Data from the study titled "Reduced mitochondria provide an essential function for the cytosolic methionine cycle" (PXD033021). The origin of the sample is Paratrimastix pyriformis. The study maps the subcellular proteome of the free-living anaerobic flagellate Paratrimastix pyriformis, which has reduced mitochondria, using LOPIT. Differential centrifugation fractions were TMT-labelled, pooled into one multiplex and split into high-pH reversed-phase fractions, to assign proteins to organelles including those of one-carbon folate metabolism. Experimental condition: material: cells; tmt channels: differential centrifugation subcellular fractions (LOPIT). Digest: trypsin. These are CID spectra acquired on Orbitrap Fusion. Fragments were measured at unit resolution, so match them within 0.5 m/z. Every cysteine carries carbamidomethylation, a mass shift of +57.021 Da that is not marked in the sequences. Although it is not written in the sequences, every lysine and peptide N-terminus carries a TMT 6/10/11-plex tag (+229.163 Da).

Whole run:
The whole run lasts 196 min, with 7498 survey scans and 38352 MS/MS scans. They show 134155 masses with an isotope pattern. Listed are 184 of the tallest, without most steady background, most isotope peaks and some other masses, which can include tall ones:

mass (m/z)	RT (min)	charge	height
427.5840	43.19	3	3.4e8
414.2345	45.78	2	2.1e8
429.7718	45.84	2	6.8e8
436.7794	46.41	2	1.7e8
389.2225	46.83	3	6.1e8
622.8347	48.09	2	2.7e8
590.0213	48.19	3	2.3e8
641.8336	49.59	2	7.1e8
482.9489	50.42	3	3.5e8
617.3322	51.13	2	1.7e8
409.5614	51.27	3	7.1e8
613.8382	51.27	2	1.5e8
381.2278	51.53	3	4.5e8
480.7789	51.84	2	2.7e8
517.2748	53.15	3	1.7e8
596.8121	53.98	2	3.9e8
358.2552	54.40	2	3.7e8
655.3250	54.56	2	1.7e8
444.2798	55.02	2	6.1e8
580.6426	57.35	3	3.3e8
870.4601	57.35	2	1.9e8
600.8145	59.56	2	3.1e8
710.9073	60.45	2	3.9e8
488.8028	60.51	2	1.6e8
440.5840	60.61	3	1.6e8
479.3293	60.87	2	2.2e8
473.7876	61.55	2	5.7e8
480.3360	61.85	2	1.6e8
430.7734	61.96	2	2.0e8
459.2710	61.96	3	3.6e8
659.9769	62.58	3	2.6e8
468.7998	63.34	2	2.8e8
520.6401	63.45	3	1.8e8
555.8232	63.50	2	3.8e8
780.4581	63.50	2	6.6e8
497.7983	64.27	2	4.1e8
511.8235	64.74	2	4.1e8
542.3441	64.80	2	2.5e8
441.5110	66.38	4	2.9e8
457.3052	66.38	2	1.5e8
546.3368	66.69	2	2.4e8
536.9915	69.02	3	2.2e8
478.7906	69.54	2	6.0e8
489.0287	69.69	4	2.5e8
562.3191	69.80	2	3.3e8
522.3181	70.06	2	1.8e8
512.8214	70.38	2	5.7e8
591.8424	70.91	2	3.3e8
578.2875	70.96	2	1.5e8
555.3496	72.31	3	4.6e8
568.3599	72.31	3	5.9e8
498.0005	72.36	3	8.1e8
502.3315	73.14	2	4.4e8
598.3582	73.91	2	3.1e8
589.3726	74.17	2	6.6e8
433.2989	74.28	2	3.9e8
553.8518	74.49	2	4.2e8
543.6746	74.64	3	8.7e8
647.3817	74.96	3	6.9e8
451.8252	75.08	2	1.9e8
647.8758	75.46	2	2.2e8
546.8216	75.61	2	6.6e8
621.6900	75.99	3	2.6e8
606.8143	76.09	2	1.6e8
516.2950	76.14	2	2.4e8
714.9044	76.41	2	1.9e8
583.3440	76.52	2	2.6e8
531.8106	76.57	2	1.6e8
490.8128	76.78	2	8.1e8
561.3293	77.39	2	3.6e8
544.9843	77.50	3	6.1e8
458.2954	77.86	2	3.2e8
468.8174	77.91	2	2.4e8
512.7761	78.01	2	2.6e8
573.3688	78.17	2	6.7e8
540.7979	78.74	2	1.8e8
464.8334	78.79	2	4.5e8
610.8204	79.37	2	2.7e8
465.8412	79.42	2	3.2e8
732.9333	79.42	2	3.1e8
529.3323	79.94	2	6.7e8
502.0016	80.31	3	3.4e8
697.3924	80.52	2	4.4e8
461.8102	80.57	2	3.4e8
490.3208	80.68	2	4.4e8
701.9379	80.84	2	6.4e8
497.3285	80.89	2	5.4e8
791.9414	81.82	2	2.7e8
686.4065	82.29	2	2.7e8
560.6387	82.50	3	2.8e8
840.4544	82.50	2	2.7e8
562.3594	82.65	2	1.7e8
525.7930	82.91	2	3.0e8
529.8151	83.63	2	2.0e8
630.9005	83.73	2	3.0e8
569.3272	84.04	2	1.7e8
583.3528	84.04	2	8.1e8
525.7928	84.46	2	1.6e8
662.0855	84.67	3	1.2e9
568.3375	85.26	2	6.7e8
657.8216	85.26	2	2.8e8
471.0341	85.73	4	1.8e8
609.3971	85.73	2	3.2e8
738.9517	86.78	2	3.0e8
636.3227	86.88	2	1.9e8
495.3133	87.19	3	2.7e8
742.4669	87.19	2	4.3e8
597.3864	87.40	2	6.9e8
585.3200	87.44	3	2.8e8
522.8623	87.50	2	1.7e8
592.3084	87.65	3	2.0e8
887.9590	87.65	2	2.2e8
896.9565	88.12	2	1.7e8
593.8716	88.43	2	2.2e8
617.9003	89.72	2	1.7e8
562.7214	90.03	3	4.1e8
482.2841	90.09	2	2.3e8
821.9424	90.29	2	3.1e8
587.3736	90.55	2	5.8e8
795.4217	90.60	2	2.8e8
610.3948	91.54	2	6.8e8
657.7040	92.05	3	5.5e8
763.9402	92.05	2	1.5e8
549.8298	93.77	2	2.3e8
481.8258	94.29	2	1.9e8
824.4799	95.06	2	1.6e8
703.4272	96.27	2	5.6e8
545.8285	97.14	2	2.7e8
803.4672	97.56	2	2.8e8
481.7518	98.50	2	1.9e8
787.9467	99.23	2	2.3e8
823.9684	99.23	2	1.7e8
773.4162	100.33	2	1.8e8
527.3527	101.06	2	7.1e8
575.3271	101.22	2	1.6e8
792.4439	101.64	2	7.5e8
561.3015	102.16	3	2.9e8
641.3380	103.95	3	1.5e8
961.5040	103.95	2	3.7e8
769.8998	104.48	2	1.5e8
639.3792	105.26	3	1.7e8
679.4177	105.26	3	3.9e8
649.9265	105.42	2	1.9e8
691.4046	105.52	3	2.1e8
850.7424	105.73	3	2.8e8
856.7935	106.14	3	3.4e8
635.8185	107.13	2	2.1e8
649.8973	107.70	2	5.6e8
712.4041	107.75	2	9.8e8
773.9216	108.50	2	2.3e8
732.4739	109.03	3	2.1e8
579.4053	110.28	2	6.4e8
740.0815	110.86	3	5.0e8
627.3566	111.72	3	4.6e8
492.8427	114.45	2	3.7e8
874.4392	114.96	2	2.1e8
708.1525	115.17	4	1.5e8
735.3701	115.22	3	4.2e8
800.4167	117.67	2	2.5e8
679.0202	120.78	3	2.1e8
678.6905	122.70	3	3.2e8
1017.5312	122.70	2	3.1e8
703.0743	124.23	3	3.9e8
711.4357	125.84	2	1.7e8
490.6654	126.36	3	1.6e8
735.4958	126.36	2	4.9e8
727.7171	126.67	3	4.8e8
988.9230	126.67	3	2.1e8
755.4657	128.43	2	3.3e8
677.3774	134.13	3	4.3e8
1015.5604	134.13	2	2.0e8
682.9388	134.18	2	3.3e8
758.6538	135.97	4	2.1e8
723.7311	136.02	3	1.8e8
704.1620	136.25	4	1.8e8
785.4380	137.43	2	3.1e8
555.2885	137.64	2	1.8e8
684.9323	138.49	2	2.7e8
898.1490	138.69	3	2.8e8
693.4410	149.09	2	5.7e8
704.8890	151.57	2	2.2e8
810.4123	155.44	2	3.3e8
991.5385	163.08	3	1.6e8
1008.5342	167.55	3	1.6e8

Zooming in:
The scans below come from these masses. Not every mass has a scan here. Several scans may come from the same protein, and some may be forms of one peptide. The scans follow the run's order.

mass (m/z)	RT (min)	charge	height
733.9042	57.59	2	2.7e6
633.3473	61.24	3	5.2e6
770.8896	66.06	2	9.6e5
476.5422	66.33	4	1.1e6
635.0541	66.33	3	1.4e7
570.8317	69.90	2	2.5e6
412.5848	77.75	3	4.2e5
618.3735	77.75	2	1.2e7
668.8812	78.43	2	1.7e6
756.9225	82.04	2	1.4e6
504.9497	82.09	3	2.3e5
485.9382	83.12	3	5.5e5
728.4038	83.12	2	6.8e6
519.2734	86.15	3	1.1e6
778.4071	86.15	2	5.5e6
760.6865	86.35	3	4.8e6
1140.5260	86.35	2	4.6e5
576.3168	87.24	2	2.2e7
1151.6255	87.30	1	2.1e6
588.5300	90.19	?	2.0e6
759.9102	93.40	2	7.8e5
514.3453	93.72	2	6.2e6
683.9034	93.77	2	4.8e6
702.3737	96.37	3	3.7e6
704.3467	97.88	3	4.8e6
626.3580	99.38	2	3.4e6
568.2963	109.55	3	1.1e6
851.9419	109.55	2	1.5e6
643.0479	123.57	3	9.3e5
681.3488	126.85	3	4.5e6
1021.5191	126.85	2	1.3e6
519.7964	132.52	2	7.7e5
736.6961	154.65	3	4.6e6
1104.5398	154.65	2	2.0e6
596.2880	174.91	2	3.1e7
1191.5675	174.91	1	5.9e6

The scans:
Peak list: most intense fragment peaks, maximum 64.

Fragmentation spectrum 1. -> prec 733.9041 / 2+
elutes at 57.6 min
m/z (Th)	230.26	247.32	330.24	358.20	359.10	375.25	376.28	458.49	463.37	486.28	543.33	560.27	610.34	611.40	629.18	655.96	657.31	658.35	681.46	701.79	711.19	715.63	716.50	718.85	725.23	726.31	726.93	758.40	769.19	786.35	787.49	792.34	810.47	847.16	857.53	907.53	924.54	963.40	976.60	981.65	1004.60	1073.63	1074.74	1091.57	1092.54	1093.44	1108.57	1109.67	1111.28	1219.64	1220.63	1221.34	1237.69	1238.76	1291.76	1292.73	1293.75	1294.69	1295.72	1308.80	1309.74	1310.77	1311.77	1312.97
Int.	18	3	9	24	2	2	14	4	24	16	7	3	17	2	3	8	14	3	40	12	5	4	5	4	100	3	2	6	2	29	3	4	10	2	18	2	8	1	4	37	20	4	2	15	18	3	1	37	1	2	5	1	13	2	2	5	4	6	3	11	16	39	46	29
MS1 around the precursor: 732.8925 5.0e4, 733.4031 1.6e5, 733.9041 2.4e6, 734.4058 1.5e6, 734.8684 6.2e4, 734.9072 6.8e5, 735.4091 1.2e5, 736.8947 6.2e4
Likeliest peptide: QQGNEAFSK
Match probability: 0.99
Source protein: Hsp70-Hsp90 organizing protein 2 (PAPYR_10873, A0ABQ8U510)
Peaks accounted for: a(1) (330.24), b(1) (358.20), b(1) isotope (359.10), y(1) (376.28), a(2) (458.49), y(2) (463.37), b(2) (486.28), b(3) (543.33), y(3) (610.34), y(3) isotope (611.40), b(4) (657.31), b(4) isotope (658.35), y(4) (681.46), prec-H2O^2 (725.23), a(5) (758.40), b(5) (786.35), b(5) isotope (787.49), y(5)-H2O (792.34), y(5) (810.47), b(6) (857.53), y(6) (924.54), a(7) (976.60), y(7) (981.65), b(7) (1004.60), b(8)-H2O (1073.63), b(8)-H2O isotope (1074.74), b(8) (1091.57), y(8)-NH3 (1092.54), y(8)-NH3 isotope (1093.44), y(8) (1109.67)

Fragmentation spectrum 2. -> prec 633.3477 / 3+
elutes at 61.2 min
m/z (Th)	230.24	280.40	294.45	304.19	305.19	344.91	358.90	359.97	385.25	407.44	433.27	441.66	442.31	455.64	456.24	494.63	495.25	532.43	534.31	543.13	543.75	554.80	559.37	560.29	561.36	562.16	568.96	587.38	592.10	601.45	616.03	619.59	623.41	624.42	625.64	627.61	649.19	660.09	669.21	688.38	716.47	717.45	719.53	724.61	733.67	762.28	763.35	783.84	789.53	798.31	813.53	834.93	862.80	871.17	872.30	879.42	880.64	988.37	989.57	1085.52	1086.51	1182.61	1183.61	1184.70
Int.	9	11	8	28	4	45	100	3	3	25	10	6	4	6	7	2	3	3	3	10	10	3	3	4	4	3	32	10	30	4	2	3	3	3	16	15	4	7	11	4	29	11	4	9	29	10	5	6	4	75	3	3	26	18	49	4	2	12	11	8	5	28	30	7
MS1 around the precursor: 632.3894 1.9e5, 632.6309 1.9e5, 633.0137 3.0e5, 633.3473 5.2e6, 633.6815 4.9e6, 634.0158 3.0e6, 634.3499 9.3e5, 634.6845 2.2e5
Likeliest peptide: KEPPPELSEEER
Match probability: 0.99
Source protein: Hsp70-Hsp90 organizing protein 2 (PAPYR_10873, A0ABQ8U510)
Peaks accounted for: y(2) (304.19), b(2)^2 (358.90), b(3)^2 (407.44), y(3) (433.27), y(8)^2 (494.63), y(9)^2 (543.75), a(1) (559.37), b(6)^2 (568.96), b(1) (587.38), y(10)^2 (592.10), b(7)^2 (625.64), prec-H2O^3 (627.61), y(5) (649.19), b(8)^2 (669.21), a(2) (688.38), b(2) (716.47), b(2) isotope (717.45), b(9)-H2O^2 (724.61), b(9)^2 (733.67), y(6) (762.28), y(6) isotope (763.35), b(10)^2 (798.31), b(3) (813.53), b(11)^2 (862.80), y(8) (988.37), y(9) (1085.52), y(9) isotope (1086.51), y(10) (1182.61)

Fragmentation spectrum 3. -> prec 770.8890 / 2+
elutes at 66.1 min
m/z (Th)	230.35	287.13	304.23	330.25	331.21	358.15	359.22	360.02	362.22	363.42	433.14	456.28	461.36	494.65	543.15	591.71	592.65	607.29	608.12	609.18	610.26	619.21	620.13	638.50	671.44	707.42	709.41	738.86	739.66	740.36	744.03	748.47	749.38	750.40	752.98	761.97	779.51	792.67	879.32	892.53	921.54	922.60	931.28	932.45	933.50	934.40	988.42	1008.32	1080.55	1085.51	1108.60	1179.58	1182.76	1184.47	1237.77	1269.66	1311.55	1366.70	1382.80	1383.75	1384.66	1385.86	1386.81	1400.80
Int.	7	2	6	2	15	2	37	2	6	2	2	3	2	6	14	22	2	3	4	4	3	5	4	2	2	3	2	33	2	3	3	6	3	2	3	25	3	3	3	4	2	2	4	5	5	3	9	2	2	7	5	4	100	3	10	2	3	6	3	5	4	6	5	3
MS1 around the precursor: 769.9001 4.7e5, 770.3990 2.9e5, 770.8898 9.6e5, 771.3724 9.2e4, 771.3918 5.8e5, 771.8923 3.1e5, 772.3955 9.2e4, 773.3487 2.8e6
Relative to scan 2, this peptide measures about 357.26 Da lighter. The peaks in common include that scan's y(2), y(3), y(8), y(9), y(10) and y(10)^2. Moved by the same mass: scan 2's b(2) to 359.22 (b(1) here), b(3) to 456.28 (b(2) here).
Likeliest peptide: EPPPELSEEER
Match probability: 0.99
Source protein: Hsp70-Hsp90 organizing protein 2 (PAPYR_10873, A0ABQ8U510)
Peaks accounted for: y(2)-NH3 (287.13), y(2) (304.23), a(1) (331.21), b(1) (359.22), y(3) (433.14), b(2) (456.28), y(9)^2 (543.15), y(10)^2 (591.71), prec-H2O^2 (761.97), b(5) (779.51), b(6) (892.53), y(8) (988.42), y(9) (1085.51), b(8) (1108.60), y(10) (1182.76), b(9) (1237.77), b(10) (1366.70)

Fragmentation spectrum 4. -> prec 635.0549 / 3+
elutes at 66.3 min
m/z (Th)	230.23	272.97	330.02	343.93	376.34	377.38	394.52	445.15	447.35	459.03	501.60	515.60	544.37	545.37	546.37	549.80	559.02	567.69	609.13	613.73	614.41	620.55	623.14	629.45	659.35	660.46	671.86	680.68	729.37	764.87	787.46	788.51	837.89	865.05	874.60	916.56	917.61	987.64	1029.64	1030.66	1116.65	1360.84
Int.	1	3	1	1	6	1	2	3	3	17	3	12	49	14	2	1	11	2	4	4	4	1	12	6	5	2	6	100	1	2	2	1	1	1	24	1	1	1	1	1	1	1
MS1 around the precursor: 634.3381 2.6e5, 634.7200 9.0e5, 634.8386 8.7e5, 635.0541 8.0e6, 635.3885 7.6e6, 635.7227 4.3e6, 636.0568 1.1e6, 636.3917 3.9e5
Likeliest peptide: KVTEISQDPAK
Match probability: 0.99
Source protein: Hsp70-Hsp90 organizing protein 2 (PAPYR_10873, A0ABQ8U510)
Peaks accounted for: y(3)^2 (272.97), y(1) (376.34), y(1) isotope (377.38), y(2) (447.35), b(4)^2 (459.03), b(5)^2 (515.60), y(3) (544.37), y(3) isotope (545.37), b(6)^2 or y(8)^2 (559.02), b(7)^2 (623.14), prec-H2O^3 (629.45), y(4) (659.35), y(4) isotope (660.46), b(8)^2 (680.68), y(6) (874.60), b(4) (916.56), y(7) (987.64), b(5) (1029.64)

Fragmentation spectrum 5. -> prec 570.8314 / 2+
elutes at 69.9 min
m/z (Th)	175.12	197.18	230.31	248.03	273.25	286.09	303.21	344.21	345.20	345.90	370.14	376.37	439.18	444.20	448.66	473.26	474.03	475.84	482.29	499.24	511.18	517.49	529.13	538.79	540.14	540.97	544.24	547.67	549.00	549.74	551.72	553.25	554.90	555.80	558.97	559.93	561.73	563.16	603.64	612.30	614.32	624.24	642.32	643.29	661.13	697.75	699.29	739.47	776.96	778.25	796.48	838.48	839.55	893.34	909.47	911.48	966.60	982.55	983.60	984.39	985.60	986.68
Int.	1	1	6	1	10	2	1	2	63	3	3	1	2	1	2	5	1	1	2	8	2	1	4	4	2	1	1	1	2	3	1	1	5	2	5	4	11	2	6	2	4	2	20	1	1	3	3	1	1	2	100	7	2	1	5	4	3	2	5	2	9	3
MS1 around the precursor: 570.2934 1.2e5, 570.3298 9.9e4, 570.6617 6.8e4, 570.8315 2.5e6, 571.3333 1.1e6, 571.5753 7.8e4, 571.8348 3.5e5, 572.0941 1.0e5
Likeliest peptide: DPSLPVAGR
Match probability: 0.99
Source protein: Beta-alanine synthase (PAPYR_7641, A0ABQ8UCJ0)
Peaks accounted for: b(1) (345.20), y(5) (499.24), b(3)-H2O (511.18), b(3) (529.13), prec-H2O^2 (561.73), a(4) (614.32), b(4)-H2O (624.24), b(4) (642.32), b(4) isotope (643.29), y(7) (699.29), y(8) (796.48), b(6) (838.48), b(6) isotope (839.55), b(7) (909.47), b(8) (966.60)

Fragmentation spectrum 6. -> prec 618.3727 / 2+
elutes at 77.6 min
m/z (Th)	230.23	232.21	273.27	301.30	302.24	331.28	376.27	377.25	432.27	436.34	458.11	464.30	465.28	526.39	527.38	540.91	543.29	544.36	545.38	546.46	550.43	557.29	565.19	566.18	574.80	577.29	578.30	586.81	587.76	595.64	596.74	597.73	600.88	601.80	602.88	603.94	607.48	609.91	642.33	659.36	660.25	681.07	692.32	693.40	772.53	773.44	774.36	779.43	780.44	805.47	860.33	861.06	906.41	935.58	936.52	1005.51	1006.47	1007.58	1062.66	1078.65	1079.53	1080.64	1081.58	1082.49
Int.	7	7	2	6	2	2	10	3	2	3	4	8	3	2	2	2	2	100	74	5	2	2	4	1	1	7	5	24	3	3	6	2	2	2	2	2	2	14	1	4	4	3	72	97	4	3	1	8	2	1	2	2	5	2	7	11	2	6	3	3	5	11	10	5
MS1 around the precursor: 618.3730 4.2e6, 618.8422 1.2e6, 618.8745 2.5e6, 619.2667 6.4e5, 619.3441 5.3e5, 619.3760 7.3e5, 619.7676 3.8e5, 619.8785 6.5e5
Likeliest peptide: AYLDPAK
Match probability: 0.98
Source protein: Hsp70-Hsp90 organizing protein 2 (PAPYR_10873, A0ABQ8U510)
Peaks accounted for: a(1) (273.27), b(1) (301.30), y(1) (376.27), y(1) isotope (377.25), a(2) (436.34), b(2) (464.30), y(3) (544.36), b(3) (577.29), y(4) (659.36), b(4) (692.32), y(5) (772.53), y(6) (935.58)

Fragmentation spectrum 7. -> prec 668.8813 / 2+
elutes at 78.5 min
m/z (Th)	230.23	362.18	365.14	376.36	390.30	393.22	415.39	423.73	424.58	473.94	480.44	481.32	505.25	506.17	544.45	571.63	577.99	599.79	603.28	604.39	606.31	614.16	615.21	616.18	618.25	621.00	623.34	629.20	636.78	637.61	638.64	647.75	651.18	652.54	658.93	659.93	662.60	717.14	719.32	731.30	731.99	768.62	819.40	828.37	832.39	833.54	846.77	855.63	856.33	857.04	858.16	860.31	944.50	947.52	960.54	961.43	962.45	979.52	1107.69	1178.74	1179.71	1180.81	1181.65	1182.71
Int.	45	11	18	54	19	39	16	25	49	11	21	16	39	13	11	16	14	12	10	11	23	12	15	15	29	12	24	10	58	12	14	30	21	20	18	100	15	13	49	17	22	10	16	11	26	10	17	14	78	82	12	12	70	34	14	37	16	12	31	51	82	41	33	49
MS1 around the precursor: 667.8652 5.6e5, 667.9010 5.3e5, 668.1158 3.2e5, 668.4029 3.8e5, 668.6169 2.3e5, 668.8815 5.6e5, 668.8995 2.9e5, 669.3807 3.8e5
Likeliest peptide: CSELLEK
Match probability: 0.99
Source protein: Sey1/RHD3-like three-helix bundle domain-containing protein (PAPYR_8143, A0ABQ8UDY4)
Peaks accounted for: a(1) (362.18), y(1) (376.36), b(1) (390.30), y(2) (505.25), y(2) isotope (506.17), b(3) (606.31), y(3) (618.25), prec-H2O^2 (659.93), b(4) (719.32), y(4) (731.30), b(5) (832.39), b(5) isotope (833.54), y(6) (947.52), b(6) (961.43), b(6) isotope (962.45)

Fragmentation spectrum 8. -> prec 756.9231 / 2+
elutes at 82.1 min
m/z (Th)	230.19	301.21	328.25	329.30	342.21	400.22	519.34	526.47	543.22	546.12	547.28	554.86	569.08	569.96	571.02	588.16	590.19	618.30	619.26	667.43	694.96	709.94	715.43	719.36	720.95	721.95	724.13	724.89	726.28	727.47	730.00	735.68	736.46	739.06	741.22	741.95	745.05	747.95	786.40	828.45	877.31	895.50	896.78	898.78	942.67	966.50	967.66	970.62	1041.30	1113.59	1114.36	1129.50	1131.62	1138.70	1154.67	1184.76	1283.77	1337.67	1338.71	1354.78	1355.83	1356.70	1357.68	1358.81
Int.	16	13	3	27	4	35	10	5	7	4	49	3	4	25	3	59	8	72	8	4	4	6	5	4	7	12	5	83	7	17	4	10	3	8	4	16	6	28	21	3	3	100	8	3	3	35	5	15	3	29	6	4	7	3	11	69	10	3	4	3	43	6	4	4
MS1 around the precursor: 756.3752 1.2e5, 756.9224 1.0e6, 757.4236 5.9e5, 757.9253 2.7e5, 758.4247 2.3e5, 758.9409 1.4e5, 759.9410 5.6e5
Likeliest peptide: VAFAPAPSPSPSR
Match probability: 0.99
Source protein: Uncharacterized protein (PAPYR_2490, A0ABQ8UQD2)
Peaks accounted for: a(1) (301.21), b(1) (329.30), y(3)-NH3 (342.21), b(2) (400.22), a(3) (519.34), y(5) (543.22), b(3) (547.28), b(4) (618.30), b(4) isotope (619.26), b(5) (715.43), y(7) (727.47), prec-H2O^2 (747.95), b(6) (786.40), y(9) (895.50), a(8) (942.67), y(10) (966.50), y(10) isotope (967.66), b(8) (970.62), y(11) (1113.59), b(10) (1154.67), y(12) (1184.76), b(12) (1338.71)

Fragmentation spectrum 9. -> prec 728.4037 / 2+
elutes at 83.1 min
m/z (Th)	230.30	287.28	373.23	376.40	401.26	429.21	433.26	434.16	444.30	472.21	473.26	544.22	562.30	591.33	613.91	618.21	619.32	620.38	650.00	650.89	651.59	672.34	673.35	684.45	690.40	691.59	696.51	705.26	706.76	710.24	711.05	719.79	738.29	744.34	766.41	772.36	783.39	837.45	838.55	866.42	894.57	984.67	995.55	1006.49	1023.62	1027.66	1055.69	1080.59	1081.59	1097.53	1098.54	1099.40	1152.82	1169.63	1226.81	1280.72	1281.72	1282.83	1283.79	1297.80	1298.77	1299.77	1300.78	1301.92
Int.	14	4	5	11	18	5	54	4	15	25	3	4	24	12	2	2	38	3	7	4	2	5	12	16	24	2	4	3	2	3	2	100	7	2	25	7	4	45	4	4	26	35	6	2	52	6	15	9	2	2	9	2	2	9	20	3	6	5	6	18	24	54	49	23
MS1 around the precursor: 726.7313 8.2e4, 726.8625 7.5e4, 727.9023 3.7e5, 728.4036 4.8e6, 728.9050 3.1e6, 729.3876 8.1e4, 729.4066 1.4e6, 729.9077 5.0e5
Likeliest peptide: GNAFFQEGK
Match probability: 0.99
Source protein: Hsp70-Hsp90 organizing protein 2 (PAPYR_10873, A0ABQ8U510)
Peaks accounted for: b(1) (287.28), a(2) (373.23), y(1) (376.40), b(2) (401.26), y(2) (433.26), y(2) isotope (434.16), a(3) (444.30), b(3) (472.21), b(3) isotope (473.26), y(3) (562.30), a(4) (591.33), b(4) (619.32), b(4) isotope (620.38), y(4)-H2O (672.34), y(4)-NH3 (673.35), y(4) (690.40), y(4) isotope (691.59), prec-H2O^2 (719.79), b(5) (766.41), y(5) (837.45), y(5) isotope (838.55), a(6) (866.42), b(6) (894.57), y(6) (984.67), a(7) (995.55), b(7)-NH3 (1006.49), b(7) (1023.62), y(7) (1055.69), b(8) (1080.59), b(8) isotope (1081.59), y(8) (1169.63)

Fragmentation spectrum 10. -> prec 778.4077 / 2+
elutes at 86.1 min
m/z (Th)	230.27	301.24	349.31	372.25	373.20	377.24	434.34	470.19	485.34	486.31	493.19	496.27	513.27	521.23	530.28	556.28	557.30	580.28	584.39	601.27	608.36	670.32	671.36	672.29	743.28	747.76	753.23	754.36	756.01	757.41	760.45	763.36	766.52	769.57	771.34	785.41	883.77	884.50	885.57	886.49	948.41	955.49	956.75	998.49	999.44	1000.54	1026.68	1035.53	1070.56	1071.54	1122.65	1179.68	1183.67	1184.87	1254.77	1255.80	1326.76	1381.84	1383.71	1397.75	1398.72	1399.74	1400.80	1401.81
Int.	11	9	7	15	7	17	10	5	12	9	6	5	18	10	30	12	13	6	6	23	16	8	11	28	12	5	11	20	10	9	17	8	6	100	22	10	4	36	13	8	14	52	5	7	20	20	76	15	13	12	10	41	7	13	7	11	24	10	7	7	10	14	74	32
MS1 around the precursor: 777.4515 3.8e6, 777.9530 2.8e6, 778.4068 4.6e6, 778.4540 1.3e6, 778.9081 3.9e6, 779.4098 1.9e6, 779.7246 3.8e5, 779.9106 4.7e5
Likeliest peptide: FGSSYLAAPNGSR
Match probability: 0.99
Source protein: Beta-alanine synthase (PAPYR_7641, A0ABQ8UCJ0)
Peaks accounted for: y(6)^2 or y(3)-H2O (301.24), a(1) (349.31), b(1) (377.24), b(2) (434.34), a(3) (493.19), y(5)-NH3 (513.27), b(3) (521.23), y(5) (530.28), a(4) (580.28), y(6)-NH3 (584.39), y(6) (601.27), b(4) (608.36), y(7) (672.29), b(5)-NH3 (754.36), prec-H2O^2 (769.57), b(5) (771.34), y(8) (785.41), b(6) (884.50), b(6) isotope (885.57), y(9) (948.41), b(7) (955.49), a(8) (998.49), b(8) (1026.68), y(10) (1035.53), y(11) (1122.65), y(12) (1179.68), b(12) (1381.84)

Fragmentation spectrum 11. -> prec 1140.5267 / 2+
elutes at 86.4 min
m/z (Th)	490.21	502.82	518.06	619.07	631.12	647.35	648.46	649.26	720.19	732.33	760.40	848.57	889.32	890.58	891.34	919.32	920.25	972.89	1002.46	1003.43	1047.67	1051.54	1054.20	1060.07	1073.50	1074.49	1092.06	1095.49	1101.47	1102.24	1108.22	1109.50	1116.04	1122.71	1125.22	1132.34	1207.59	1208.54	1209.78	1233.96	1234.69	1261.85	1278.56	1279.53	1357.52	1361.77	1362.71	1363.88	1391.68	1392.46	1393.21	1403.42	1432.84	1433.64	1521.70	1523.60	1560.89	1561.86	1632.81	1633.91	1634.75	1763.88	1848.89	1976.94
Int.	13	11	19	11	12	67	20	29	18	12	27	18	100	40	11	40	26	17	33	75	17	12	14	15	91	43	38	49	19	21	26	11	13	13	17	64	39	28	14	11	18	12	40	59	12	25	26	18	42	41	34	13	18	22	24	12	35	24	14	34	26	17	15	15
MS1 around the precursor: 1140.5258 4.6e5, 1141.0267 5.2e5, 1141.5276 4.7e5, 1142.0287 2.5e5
Likeliest peptide: GACELELACQAQASEEER
Match probability: 0.99
Source protein: Hsp70-Hsp90 organizing protein 2 (PAPYR_10873, A0ABQ8U510)
Peaks accounted for: a(3) (490.21), b(3) (518.06), b(4) (647.35), b(4) isotope (648.46), y(5) (649.26), y(6) (720.19), a(5) (732.33), b(5) (760.40), y(7) (848.57), b(6) (889.32), y(8) (919.32), y(8) isotope (920.25), b(7) (1002.46), y(9) (1047.67), b(8) (1073.50), b(8) isotope (1074.49), prec-NH3^2 (1132.34), y(10) (1207.59), y(10) isotope (1208.54), y(11) (1278.56), b(10) (1361.77), b(10) isotope (1362.71), y(12) (1391.68), b(11) (1432.84), b(12) (1560.89), b(12) isotope (1561.86), y(14) (1633.91), y(14) isotope (1634.75), b(16) (1976.94)

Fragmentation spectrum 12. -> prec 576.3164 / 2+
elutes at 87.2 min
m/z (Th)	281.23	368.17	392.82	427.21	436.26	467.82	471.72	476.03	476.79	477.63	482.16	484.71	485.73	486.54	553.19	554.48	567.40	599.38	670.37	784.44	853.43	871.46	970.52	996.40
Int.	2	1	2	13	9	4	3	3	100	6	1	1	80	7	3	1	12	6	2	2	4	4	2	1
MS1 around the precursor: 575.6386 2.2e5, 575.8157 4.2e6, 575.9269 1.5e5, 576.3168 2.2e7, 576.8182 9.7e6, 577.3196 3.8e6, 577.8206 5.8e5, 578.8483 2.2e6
Likeliest peptide: NAAIANSVY
Match probability: 0.90
Source protein: Beta-alanine synthase (PAPYR_7641, A0ABQ8UCJ0)
Peaks accounted for: y(2) (281.23), y(3) (368.17), y(5) (553.19), prec-H2O^2 (567.40), b(4) (599.38), b(5) (670.37), b(6) (784.44), b(7)-H2O (853.43), b(7) (871.46), b(8) (970.52)

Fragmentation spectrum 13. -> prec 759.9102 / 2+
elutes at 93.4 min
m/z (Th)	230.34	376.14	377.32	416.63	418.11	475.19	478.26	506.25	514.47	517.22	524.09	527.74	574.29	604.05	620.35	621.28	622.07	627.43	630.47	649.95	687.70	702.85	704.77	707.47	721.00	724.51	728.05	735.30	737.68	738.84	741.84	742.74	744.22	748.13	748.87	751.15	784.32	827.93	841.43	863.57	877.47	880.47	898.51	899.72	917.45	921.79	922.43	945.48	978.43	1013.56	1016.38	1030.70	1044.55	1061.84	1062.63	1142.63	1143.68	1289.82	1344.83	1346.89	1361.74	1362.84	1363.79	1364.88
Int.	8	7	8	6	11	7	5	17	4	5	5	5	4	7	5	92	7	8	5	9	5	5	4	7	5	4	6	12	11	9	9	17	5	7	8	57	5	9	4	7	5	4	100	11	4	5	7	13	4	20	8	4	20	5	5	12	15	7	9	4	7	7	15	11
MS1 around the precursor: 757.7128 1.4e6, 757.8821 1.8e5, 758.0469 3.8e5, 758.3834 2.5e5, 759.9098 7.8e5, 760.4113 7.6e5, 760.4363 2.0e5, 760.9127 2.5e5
Likeliest peptide: FEDGGPLVVSNR
Match probability: 0.99
Source protein: DNA replication licensing factor MCM5 (PAPYR_8296, A0ABQ8UGL9)
Peaks accounted for: y(3) (376.14), b(1) (377.32), y(4) (475.19), a(2) (478.26), b(2) (506.25), y(5) (574.29), b(3) (621.28), a(5) (707.47), b(5) (735.30), prec-H2O^2 (751.15), y(8) (841.43), y(9)-H2O (880.47), y(9) (898.51), a(7) (917.45), b(7) (945.48), y(10) (1013.56), b(8) (1044.55), y(11) (1142.63), b(9) (1143.68), b(11) (1344.83)

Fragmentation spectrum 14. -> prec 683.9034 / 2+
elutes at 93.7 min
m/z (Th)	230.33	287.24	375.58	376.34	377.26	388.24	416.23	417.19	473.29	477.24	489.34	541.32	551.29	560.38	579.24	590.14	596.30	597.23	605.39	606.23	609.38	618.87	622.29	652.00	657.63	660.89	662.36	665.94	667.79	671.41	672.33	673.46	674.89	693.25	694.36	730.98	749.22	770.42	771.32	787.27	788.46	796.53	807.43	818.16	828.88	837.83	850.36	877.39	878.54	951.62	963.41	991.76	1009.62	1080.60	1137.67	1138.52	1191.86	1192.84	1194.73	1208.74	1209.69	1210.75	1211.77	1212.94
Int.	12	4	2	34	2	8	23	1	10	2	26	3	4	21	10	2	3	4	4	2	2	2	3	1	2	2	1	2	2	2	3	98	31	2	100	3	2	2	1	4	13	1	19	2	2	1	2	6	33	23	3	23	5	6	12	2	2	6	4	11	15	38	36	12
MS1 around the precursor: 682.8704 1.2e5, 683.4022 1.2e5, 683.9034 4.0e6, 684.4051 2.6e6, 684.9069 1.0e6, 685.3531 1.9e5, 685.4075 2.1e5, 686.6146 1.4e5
Likeliest peptide: GEYDLALK
Match probability: 0.99
Source protein: Hsp70-Hsp90 organizing protein 2 (PAPYR_10873, A0ABQ8U510)
Peaks accounted for: b(1) (287.24), y(1) (376.34), y(1) isotope (377.26), a(2) (388.24), b(2) (416.23), b(2) isotope (417.19), y(2) (489.34), a(3) (551.29), y(3) (560.38), b(3) (579.24), y(4) (673.46), prec-H2O^2 (674.89), b(4) (694.36), y(5)-H2O (770.42), y(5) (788.46), b(5) (807.43), b(6) (878.54), y(6) (951.62), y(7) (1080.60)

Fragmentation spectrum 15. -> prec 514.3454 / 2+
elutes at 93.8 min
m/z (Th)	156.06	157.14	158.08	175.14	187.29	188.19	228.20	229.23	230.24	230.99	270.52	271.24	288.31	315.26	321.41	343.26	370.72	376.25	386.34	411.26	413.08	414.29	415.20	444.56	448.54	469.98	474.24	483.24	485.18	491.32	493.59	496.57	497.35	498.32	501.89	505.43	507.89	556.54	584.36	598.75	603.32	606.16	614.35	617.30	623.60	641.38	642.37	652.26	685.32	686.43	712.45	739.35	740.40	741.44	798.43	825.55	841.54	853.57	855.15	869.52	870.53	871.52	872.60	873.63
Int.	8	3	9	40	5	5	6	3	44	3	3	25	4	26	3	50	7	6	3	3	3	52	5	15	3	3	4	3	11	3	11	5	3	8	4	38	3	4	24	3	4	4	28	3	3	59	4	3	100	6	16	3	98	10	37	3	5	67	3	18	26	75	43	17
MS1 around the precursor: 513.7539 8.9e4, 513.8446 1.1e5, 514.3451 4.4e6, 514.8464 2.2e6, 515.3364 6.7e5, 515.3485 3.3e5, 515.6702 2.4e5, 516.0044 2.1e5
Likeliest peptide: LAVAGVLR
Match probability: 0.90
Source protein: Hsp70-Hsp90 organizing protein 2 (PAPYR_10873, A0ABQ8U510)
Peaks accounted for: y(1)-NH3 (158.08), y(1) (175.14), y(2)-NH3 (271.24), y(2) (288.31), a(1) (315.26), b(1) (343.26), a(2) (386.34), b(2) (414.29), b(2) isotope (415.20), y(5)-NH3 (498.32), prec-H2O^2 (505.43), b(4) (584.36), y(6) (614.35), b(5) (641.38), b(5) isotope (642.37), y(7) (685.32), y(7) isotope (686.43), a(6) (712.45), b(6) (740.40), b(6) isotope (741.44), a(7) (825.55), b(7) (853.57)

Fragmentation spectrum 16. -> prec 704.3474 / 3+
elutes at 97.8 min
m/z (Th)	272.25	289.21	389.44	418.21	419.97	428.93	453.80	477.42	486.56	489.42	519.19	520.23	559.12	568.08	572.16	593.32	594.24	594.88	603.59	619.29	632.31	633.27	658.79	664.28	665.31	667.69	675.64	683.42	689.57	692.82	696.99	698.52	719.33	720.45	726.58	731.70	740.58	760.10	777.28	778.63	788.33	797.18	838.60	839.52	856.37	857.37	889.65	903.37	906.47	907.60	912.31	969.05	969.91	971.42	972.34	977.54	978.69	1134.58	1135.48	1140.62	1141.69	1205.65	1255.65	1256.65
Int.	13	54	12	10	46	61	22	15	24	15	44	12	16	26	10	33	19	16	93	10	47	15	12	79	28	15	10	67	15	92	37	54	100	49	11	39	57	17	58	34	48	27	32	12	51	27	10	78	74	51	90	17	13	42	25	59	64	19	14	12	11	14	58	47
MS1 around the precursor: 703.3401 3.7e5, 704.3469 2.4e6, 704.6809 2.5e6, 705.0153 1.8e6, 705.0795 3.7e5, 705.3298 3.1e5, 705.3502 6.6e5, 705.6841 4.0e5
Likeliest peptide: YAEALEAYDHSLTENR
Match probability: 0.99
Source protein: Hsp70-Hsp90 organizing protein 2 (PAPYR_10873, A0ABQ8U510)
Peaks accounted for: y(2) (289.21), y(3) (418.21), b(6)^2 (453.80), y(8)^2 (486.56), b(7)^2 (489.42), y(4) (519.19), y(4) isotope (520.23), b(3) (593.32), y(10)^2 (603.59), b(9)-H2O^2 (619.29), y(5) (632.31), y(5) isotope (633.27), y(11)-H2O^2 (658.79), b(4) (664.28), b(4) isotope (665.31), y(11)^2 (667.69), b(10)^2 (696.99), prec-H2O^3 (698.52), y(6) (719.33), y(6) isotope (720.45), b(11)^2 (740.58), y(13)^2 (760.10), b(5) (777.28), b(12)^2 (797.18), y(7) (856.37), y(7) isotope (857.37), b(6) (906.47), b(6) isotope (907.60), b(14)^2 (912.31), b(15)^2 (969.05), y(8) (971.42), y(8) isotope (972.34), b(7) (977.54), y(9) (1134.58), y(9) isotope (1135.48), b(8) (1140.62), y(10) (1205.65), b(9) (1255.65), b(9) isotope (1256.65)

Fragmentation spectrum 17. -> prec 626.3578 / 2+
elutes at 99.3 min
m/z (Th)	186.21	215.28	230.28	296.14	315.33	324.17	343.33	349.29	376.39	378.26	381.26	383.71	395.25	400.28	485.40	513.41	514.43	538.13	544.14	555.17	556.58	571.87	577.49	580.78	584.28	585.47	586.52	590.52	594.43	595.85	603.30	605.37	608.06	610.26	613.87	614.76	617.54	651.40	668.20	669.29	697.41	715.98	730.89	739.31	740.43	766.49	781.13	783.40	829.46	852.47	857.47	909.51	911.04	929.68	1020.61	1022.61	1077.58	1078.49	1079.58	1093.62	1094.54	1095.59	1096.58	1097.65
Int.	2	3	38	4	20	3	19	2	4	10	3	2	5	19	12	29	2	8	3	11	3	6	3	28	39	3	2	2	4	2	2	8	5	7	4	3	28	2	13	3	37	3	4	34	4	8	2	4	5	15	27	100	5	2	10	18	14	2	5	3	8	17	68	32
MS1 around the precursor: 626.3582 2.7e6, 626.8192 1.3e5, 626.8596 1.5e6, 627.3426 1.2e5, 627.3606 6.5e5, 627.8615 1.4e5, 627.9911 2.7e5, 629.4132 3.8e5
Likeliest peptide: IGIAICYGR
Match probability: 0.99
Source protein: Beta-alanine synthase (PAPYR_7641, A0ABQ8UCJ0)
Peaks accounted for: a(1) (315.33), b(1) (343.33), y(3)-NH3 (378.26), y(3) (395.25), b(2) (400.28), a(3) (485.40), b(3) (513.41), b(3) isotope (514.43), y(4)-NH3 (538.13), y(4) (555.17), b(4) (584.28), b(4) isotope (585.47), prec-H2O^2 (617.54), y(5)-NH3 (651.40), y(5) (668.20), y(5) isotope (669.29), b(5) (697.41), y(6) (739.31), y(6) isotope (740.43), a(6) (829.46), y(7) (852.47), b(6) (857.47), y(8) (909.51), b(7) (1020.61), b(8) (1077.58), b(8) isotope (1078.49)

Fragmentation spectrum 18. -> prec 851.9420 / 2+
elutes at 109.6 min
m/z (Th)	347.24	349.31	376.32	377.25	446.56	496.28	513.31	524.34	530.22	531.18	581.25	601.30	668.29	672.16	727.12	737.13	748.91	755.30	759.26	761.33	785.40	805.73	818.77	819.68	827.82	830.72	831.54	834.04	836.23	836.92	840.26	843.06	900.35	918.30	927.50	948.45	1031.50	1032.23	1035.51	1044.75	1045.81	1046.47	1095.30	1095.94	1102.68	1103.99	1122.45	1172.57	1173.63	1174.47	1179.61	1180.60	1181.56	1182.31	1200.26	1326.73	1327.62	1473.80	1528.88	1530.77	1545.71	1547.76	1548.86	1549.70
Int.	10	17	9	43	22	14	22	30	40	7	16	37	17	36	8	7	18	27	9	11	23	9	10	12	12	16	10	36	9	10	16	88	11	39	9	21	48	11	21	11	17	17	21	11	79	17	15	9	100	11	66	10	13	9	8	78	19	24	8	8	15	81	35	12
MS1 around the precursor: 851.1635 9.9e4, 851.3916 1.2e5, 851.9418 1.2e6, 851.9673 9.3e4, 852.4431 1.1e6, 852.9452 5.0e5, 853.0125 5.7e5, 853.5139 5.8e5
Relative to scan 10, this peptide measures about 147.07 Da heavier. Shared peaks include that scan's y(5), y(6), y(7), y(8), y(9), y(10), y(11) and y(12). Shifted by that mass: scan 10's b(2) to 581.25 (b(3) here), b(3) to 668.29 (b(4) here), b(4) to 755.30 (b(5) here), b(5) to 918.30 (b(6) here), b(6) to 1031.50 (b(7) here).
Likeliest peptide: FFGSSYLAAPNGSR
Match probability: 0.99
Source protein: Beta-alanine synthase (PAPYR_7641, A0ABQ8UCJ0)
Peaks accounted for: a(1) (349.31), b(1) (377.25), a(2) (496.28), y(5)-NH3 (513.31), b(2) (524.34), y(5) (530.22), y(5) isotope (531.18), b(3) (581.25), y(6) (601.30), b(4) (668.29), y(7) (672.16), b(5) (755.30), y(8) (785.40), prec-H2O^2 (843.06), b(6)-H2O (900.35), b(6) (918.30), y(9) (948.45), b(7) (1031.50), y(10) (1035.51), b(8) (1102.68), y(11) (1122.45), b(9) (1173.63), b(9) isotope (1174.47), y(12) (1179.61), y(12) isotope (1180.60), y(13) (1326.73), y(13) isotope (1327.62), b(13) (1528.88)

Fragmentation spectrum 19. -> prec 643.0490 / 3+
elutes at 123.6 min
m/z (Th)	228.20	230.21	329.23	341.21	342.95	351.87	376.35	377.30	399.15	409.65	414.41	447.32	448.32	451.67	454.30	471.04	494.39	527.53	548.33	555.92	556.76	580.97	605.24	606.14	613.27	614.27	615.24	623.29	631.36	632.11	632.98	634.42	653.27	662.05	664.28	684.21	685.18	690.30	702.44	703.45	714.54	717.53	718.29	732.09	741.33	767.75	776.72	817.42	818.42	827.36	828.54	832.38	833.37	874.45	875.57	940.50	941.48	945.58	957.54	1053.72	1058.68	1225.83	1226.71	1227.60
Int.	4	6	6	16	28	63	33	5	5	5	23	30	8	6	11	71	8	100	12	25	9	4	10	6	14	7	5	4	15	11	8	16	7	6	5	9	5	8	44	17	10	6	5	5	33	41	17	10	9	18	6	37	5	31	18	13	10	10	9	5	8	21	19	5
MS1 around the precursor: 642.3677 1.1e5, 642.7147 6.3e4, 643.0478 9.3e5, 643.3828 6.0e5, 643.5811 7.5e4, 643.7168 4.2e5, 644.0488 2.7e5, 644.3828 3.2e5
Likeliest peptide: GDVNVLLLGDPGTAK
Match probability: 0.99
Source protein: DNA replication licensing factor MCM5 (PAPYR_8296, A0ABQ8UGL9)
Peaks accounted for: y(5)^2 (351.87), y(1) (376.35), y(1) isotope (377.30), b(6)^2 (414.41), y(2) (447.32), y(2) isotope (448.32), b(7)^2 (471.04), y(8)^2 (494.39), b(8)^2 (527.53), y(3) (548.33), b(9)^2 (555.92), y(4) (605.24), b(10)^2 (613.27), b(11)^2 (662.05), b(12)^2 (690.30), y(5) (702.44), y(5) isotope (703.45), b(13)-H2O^2 (732.09), b(13)^2 (741.33), b(14)-H2O^2 (767.75), b(14)^2 (776.72), y(6) (817.42), b(6) (827.36), b(6) isotope (828.54), y(7) (874.45), y(7) isotope (875.57), b(7) (940.50), b(8) (1053.72), b(10) (1225.83), b(10) isotope (1226.71)

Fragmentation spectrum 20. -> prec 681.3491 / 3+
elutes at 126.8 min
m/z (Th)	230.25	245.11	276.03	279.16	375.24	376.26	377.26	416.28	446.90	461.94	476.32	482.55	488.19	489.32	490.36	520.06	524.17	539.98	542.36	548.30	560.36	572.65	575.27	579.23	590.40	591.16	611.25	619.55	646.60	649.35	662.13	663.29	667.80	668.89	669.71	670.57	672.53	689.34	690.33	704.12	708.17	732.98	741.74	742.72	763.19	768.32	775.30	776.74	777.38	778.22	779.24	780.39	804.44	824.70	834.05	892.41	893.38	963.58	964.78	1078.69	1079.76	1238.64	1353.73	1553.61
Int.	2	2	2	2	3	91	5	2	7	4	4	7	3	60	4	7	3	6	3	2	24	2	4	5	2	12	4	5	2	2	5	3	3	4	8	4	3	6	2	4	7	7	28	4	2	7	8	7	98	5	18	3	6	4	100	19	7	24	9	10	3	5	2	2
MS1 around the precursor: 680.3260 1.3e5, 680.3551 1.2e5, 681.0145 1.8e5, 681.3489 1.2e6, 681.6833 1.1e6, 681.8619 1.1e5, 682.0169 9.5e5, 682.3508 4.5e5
Likeliest peptide: WYEALADCDEALK
Match probability: 0.99
Source protein: Hsp70-Hsp90 organizing protein 2 (PAPYR_10873, A0ABQ8U510)
Peaks accounted for: y(1) (376.26), y(1) isotope (377.26), b(1) (416.28), y(2) (489.32), y(2) isotope (490.36), y(3)-H2O (542.36), y(3) (560.36), b(2) (579.23), y(10)^2 (667.80), y(4) (689.34), b(3) (708.17), b(10)^2 (741.74), b(11)-H2O^2 (768.32), b(11)^2 (777.38), b(4) (779.24), b(4) isotope (780.39), y(5) (804.44), b(12)^2 (834.05), b(5) (892.41), b(5) isotope (893.38), b(6) (963.58), b(7) (1078.69), b(7) isotope (1079.76), b(8) (1238.64), b(9) (1353.73), b(11) (1553.61)

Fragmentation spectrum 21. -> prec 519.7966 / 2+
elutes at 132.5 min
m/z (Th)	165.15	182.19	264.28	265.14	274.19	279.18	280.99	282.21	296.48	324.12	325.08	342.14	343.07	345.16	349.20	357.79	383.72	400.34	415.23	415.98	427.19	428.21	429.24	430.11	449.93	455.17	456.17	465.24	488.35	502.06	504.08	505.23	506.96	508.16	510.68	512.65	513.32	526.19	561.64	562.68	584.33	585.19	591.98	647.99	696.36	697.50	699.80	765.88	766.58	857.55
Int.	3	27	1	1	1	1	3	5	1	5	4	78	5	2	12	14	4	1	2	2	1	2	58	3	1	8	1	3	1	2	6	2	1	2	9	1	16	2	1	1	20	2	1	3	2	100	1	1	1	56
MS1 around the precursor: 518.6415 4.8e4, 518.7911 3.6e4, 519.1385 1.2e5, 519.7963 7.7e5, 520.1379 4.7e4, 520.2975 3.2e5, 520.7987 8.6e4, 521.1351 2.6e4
Against scan 17, the neutral mass is about 213.12 Da lighter. The peaks in common include that scan's b(3), b(4), b(5) and b(6). Moved by the same mass: scan 17's y(3) to 182.19 (y(1) here), y(4) to 342.14 (y(2) here), y(5) to 455.17 (y(3) here), y(6) to 526.19 (y(4) here).
Likeliest peptide: IGIAICY
Match probability: 0.99
Source protein: Beta-alanine synthase (PAPYR_7641, A0ABQ8UCJ0)
Peaks accounted for: y(1) (182.19), y(2)-H2O (324.12), y(2) (342.14), y(3) (455.17), y(3) isotope (456.17), y(4)-H2O (508.16), prec-H2O^2 (510.68), b(3) (513.32), y(4) (526.19), b(4) (584.33), b(4) isotope (585.19), b(5) (697.50), b(6) (857.55)

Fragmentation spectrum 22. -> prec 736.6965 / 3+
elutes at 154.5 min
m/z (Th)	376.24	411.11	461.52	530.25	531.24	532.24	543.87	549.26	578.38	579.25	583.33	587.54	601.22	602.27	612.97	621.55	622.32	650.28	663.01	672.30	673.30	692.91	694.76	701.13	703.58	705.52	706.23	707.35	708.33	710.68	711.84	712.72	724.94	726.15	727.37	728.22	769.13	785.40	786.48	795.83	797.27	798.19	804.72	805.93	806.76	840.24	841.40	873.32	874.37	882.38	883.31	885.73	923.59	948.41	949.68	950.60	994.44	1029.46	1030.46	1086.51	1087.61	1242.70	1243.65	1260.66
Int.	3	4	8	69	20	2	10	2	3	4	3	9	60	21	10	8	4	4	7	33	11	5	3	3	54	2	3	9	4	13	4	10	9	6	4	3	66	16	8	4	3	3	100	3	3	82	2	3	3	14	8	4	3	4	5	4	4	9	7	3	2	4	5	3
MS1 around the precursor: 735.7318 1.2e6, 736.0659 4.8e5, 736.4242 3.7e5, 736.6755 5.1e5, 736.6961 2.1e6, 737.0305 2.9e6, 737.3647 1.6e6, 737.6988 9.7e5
Against scan 18, this peptide measures about 505.20 Da heavier. Recurring here: scan 18's y(5), y(6), y(7), y(8) and y(9). Shifted by that mass: scan 18's b(1) to 882.38 (b(5) here), b(2) to 1029.46 (b(6) here), b(3) to 1086.51 (b(7) here), b(5) to 1260.66 (b(9) here).
Likeliest peptide: DFGWFFGSSYLAAPNGSR
Match probability: 0.99
Source protein: Beta-alanine synthase (PAPYR_7641, A0ABQ8UCJ0)
Peaks accounted for: y(5) (530.25), b(7)^2 (543.87), b(3) (549.26), y(6)-H2O (583.33), b(8)^2 (587.54), y(6) (601.22), y(6) isotope (602.27), y(7) (672.30), y(7) isotope (673.30), b(10)-H2O^2 (703.58), a(4) (707.35), b(10)^2 (712.72), b(11)^2 (769.13), y(8) (785.40), y(8) isotope (786.48), b(12)^2 (804.72), b(13)^2 (840.24), b(5) (882.38), b(5) isotope (883.31), y(9) (948.41), b(6) (1029.46), b(6) isotope (1030.46), b(7) (1086.51), b(9) (1260.66)

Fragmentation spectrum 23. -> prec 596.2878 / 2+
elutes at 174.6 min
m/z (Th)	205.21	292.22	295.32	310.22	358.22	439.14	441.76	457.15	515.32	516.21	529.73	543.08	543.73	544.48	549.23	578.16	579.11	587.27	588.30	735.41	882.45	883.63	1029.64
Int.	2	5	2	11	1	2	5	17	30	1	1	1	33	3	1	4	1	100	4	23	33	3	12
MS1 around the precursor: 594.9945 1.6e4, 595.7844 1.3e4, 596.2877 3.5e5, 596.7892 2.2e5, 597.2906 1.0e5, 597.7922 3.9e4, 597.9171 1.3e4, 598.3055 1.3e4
Likeliest peptide: DFGWFFGS
Match probability: 0.99
Source protein: Beta-alanine synthase (PAPYR_7641, A0ABQ8UCJ0)
Peaks accounted for: y(3)-H2O (292.22), y(3) (310.22), y(4) (457.15), prec-H2O^2 (587.27), b(4) (735.41), b(5) (882.45), b(5) isotope (883.63), b(6) (1029.64)

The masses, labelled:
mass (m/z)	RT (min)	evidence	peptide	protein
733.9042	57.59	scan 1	QQGNEAFSK	Hsp70-Hsp90 organizing protein 2 (A0ABQ8U510)
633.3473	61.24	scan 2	KEPPPELSEEER	Hsp70-Hsp90 organizing protein 2 (A0ABQ8U510)
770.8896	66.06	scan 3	EPPPELSEEER	Hsp70-Hsp90 organizing protein 2 (A0ABQ8U510)
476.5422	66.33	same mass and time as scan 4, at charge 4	KVTEISQDPAK	Hsp70-Hsp90 organizing protein 2 (A0ABQ8U510)
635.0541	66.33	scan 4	KVTEISQDPAK	Hsp70-Hsp90 organizing protein 2 (A0ABQ8U510)
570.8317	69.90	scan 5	DPSLPVAGR	Beta-alanine synthase (A0ABQ8UCJ0)
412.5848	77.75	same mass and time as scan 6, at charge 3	AYLDPAK	Hsp70-Hsp90 organizing protein 2 (A0ABQ8U510)
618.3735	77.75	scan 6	AYLDPAK	Hsp70-Hsp90 organizing protein 2 (A0ABQ8U510)
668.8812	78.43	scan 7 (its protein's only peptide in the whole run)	CSELLEK	Sey1/RHD3-like three-helix bundle domain-containing protein (A0ABQ8UDY4) (rests on one peptide)
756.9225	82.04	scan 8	VAFAPAPSPSPSR	Uncharacterized protein (A0ABQ8UQD2)
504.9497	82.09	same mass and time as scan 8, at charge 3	VAFAPAPSPSPSR	Uncharacterized protein (A0ABQ8UQD2)
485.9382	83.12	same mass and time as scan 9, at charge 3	GNAFFQEGK	Hsp70-Hsp90 organizing protein 2 (A0ABQ8U510)
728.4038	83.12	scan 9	GNAFFQEGK	Hsp70-Hsp90 organizing protein 2 (A0ABQ8U510)
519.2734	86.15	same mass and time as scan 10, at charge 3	FGSSYLAAPNGSR	Beta-alanine synthase (A0ABQ8UCJ0)
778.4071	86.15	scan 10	FGSSYLAAPNGSR	Beta-alanine synthase (A0ABQ8UCJ0)
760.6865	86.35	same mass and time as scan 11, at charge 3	GACELELACQAQASEEER	Hsp70-Hsp90 organizing protein 2 (A0ABQ8U510)
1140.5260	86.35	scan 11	GACELELACQAQASEEER	Hsp70-Hsp90 organizing protein 2 (A0ABQ8U510)
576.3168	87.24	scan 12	NAAIANSVY	Beta-alanine synthase (A0ABQ8UCJ0)
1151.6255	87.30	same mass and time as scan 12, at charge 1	NAAIANSVY	Beta-alanine synthase (A0ABQ8UCJ0)
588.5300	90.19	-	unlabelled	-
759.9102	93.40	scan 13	FEDGGPLVVSNR	DNA replication licensing factor MCM5 (A0ABQ8UGL9)
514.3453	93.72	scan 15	LAVAGVLR	Hsp70-Hsp90 organizing protein 2 (A0ABQ8U510)
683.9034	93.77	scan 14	GEYDLALK	Hsp70-Hsp90 organizing protein 2 (A0ABQ8U510)
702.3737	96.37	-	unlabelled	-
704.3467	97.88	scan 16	YAEALEAYDHSLTENR	Hsp70-Hsp90 organizing protein 2 (A0ABQ8U510)
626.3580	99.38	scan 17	IGIAICYGR	Beta-alanine synthase (A0ABQ8UCJ0)
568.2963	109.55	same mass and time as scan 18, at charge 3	FFGSSYLAAPNGSR	Beta-alanine synthase (A0ABQ8UCJ0)
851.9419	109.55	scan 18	FFGSSYLAAPNGSR	Beta-alanine synthase (A0ABQ8UCJ0)
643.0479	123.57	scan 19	GDVNVLLLGDPGTAK	DNA replication licensing factor MCM5 (A0ABQ8UGL9)
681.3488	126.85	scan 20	WYEALADCDEALK	Hsp70-Hsp90 organizing protein 2 (A0ABQ8U510)
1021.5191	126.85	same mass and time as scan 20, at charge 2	WYEALADCDEALK	Hsp70-Hsp90 organizing protein 2 (A0ABQ8U510)
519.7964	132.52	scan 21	IGIAICY	Beta-alanine synthase (A0ABQ8UCJ0)
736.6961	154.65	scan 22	DFGWFFGSSYLAAPNGSR	Beta-alanine synthase (A0ABQ8UCJ0)
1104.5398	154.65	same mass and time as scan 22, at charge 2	DFGWFFGSSYLAAPNGSR	Beta-alanine synthase (A0ABQ8UCJ0)
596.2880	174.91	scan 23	DFGWFFGS	Beta-alanine synthase (A0ABQ8UCJ0)
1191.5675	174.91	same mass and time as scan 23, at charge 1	DFGWFFGS	Beta-alanine synthase (A0ABQ8UCJ0)

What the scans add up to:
- Scans 1, 2, 3, 4, 6, 9, 11, 14, 15, 16 and 20: 11 peptides of Hsp70-Hsp90 organizing protein 2 (PAPYR_10873, A0ABQ8U510). These scans cover residues 8-24, 333-343, 436-447, 486-503, 548-563, 585-591, 599-607, 642-654 and 769-776 of its 780 residues.
- Scans 5, 10, 12, 17, 18, 21, 22 and 23: 8 peptides of Beta-alanine synthase (PAPYR_7641, A0ABQ8UCJ0). These scans cover residues 231-239, 277-285, 312-329 and 387-395 of its 410 residues.
- Scans 13 and 19: 2 peptides of DNA replication licensing factor MCM5 (PAPYR_8296, A0ABQ8UGL9). These scans cover residues 152-166 and 438-449 of its 891 residues.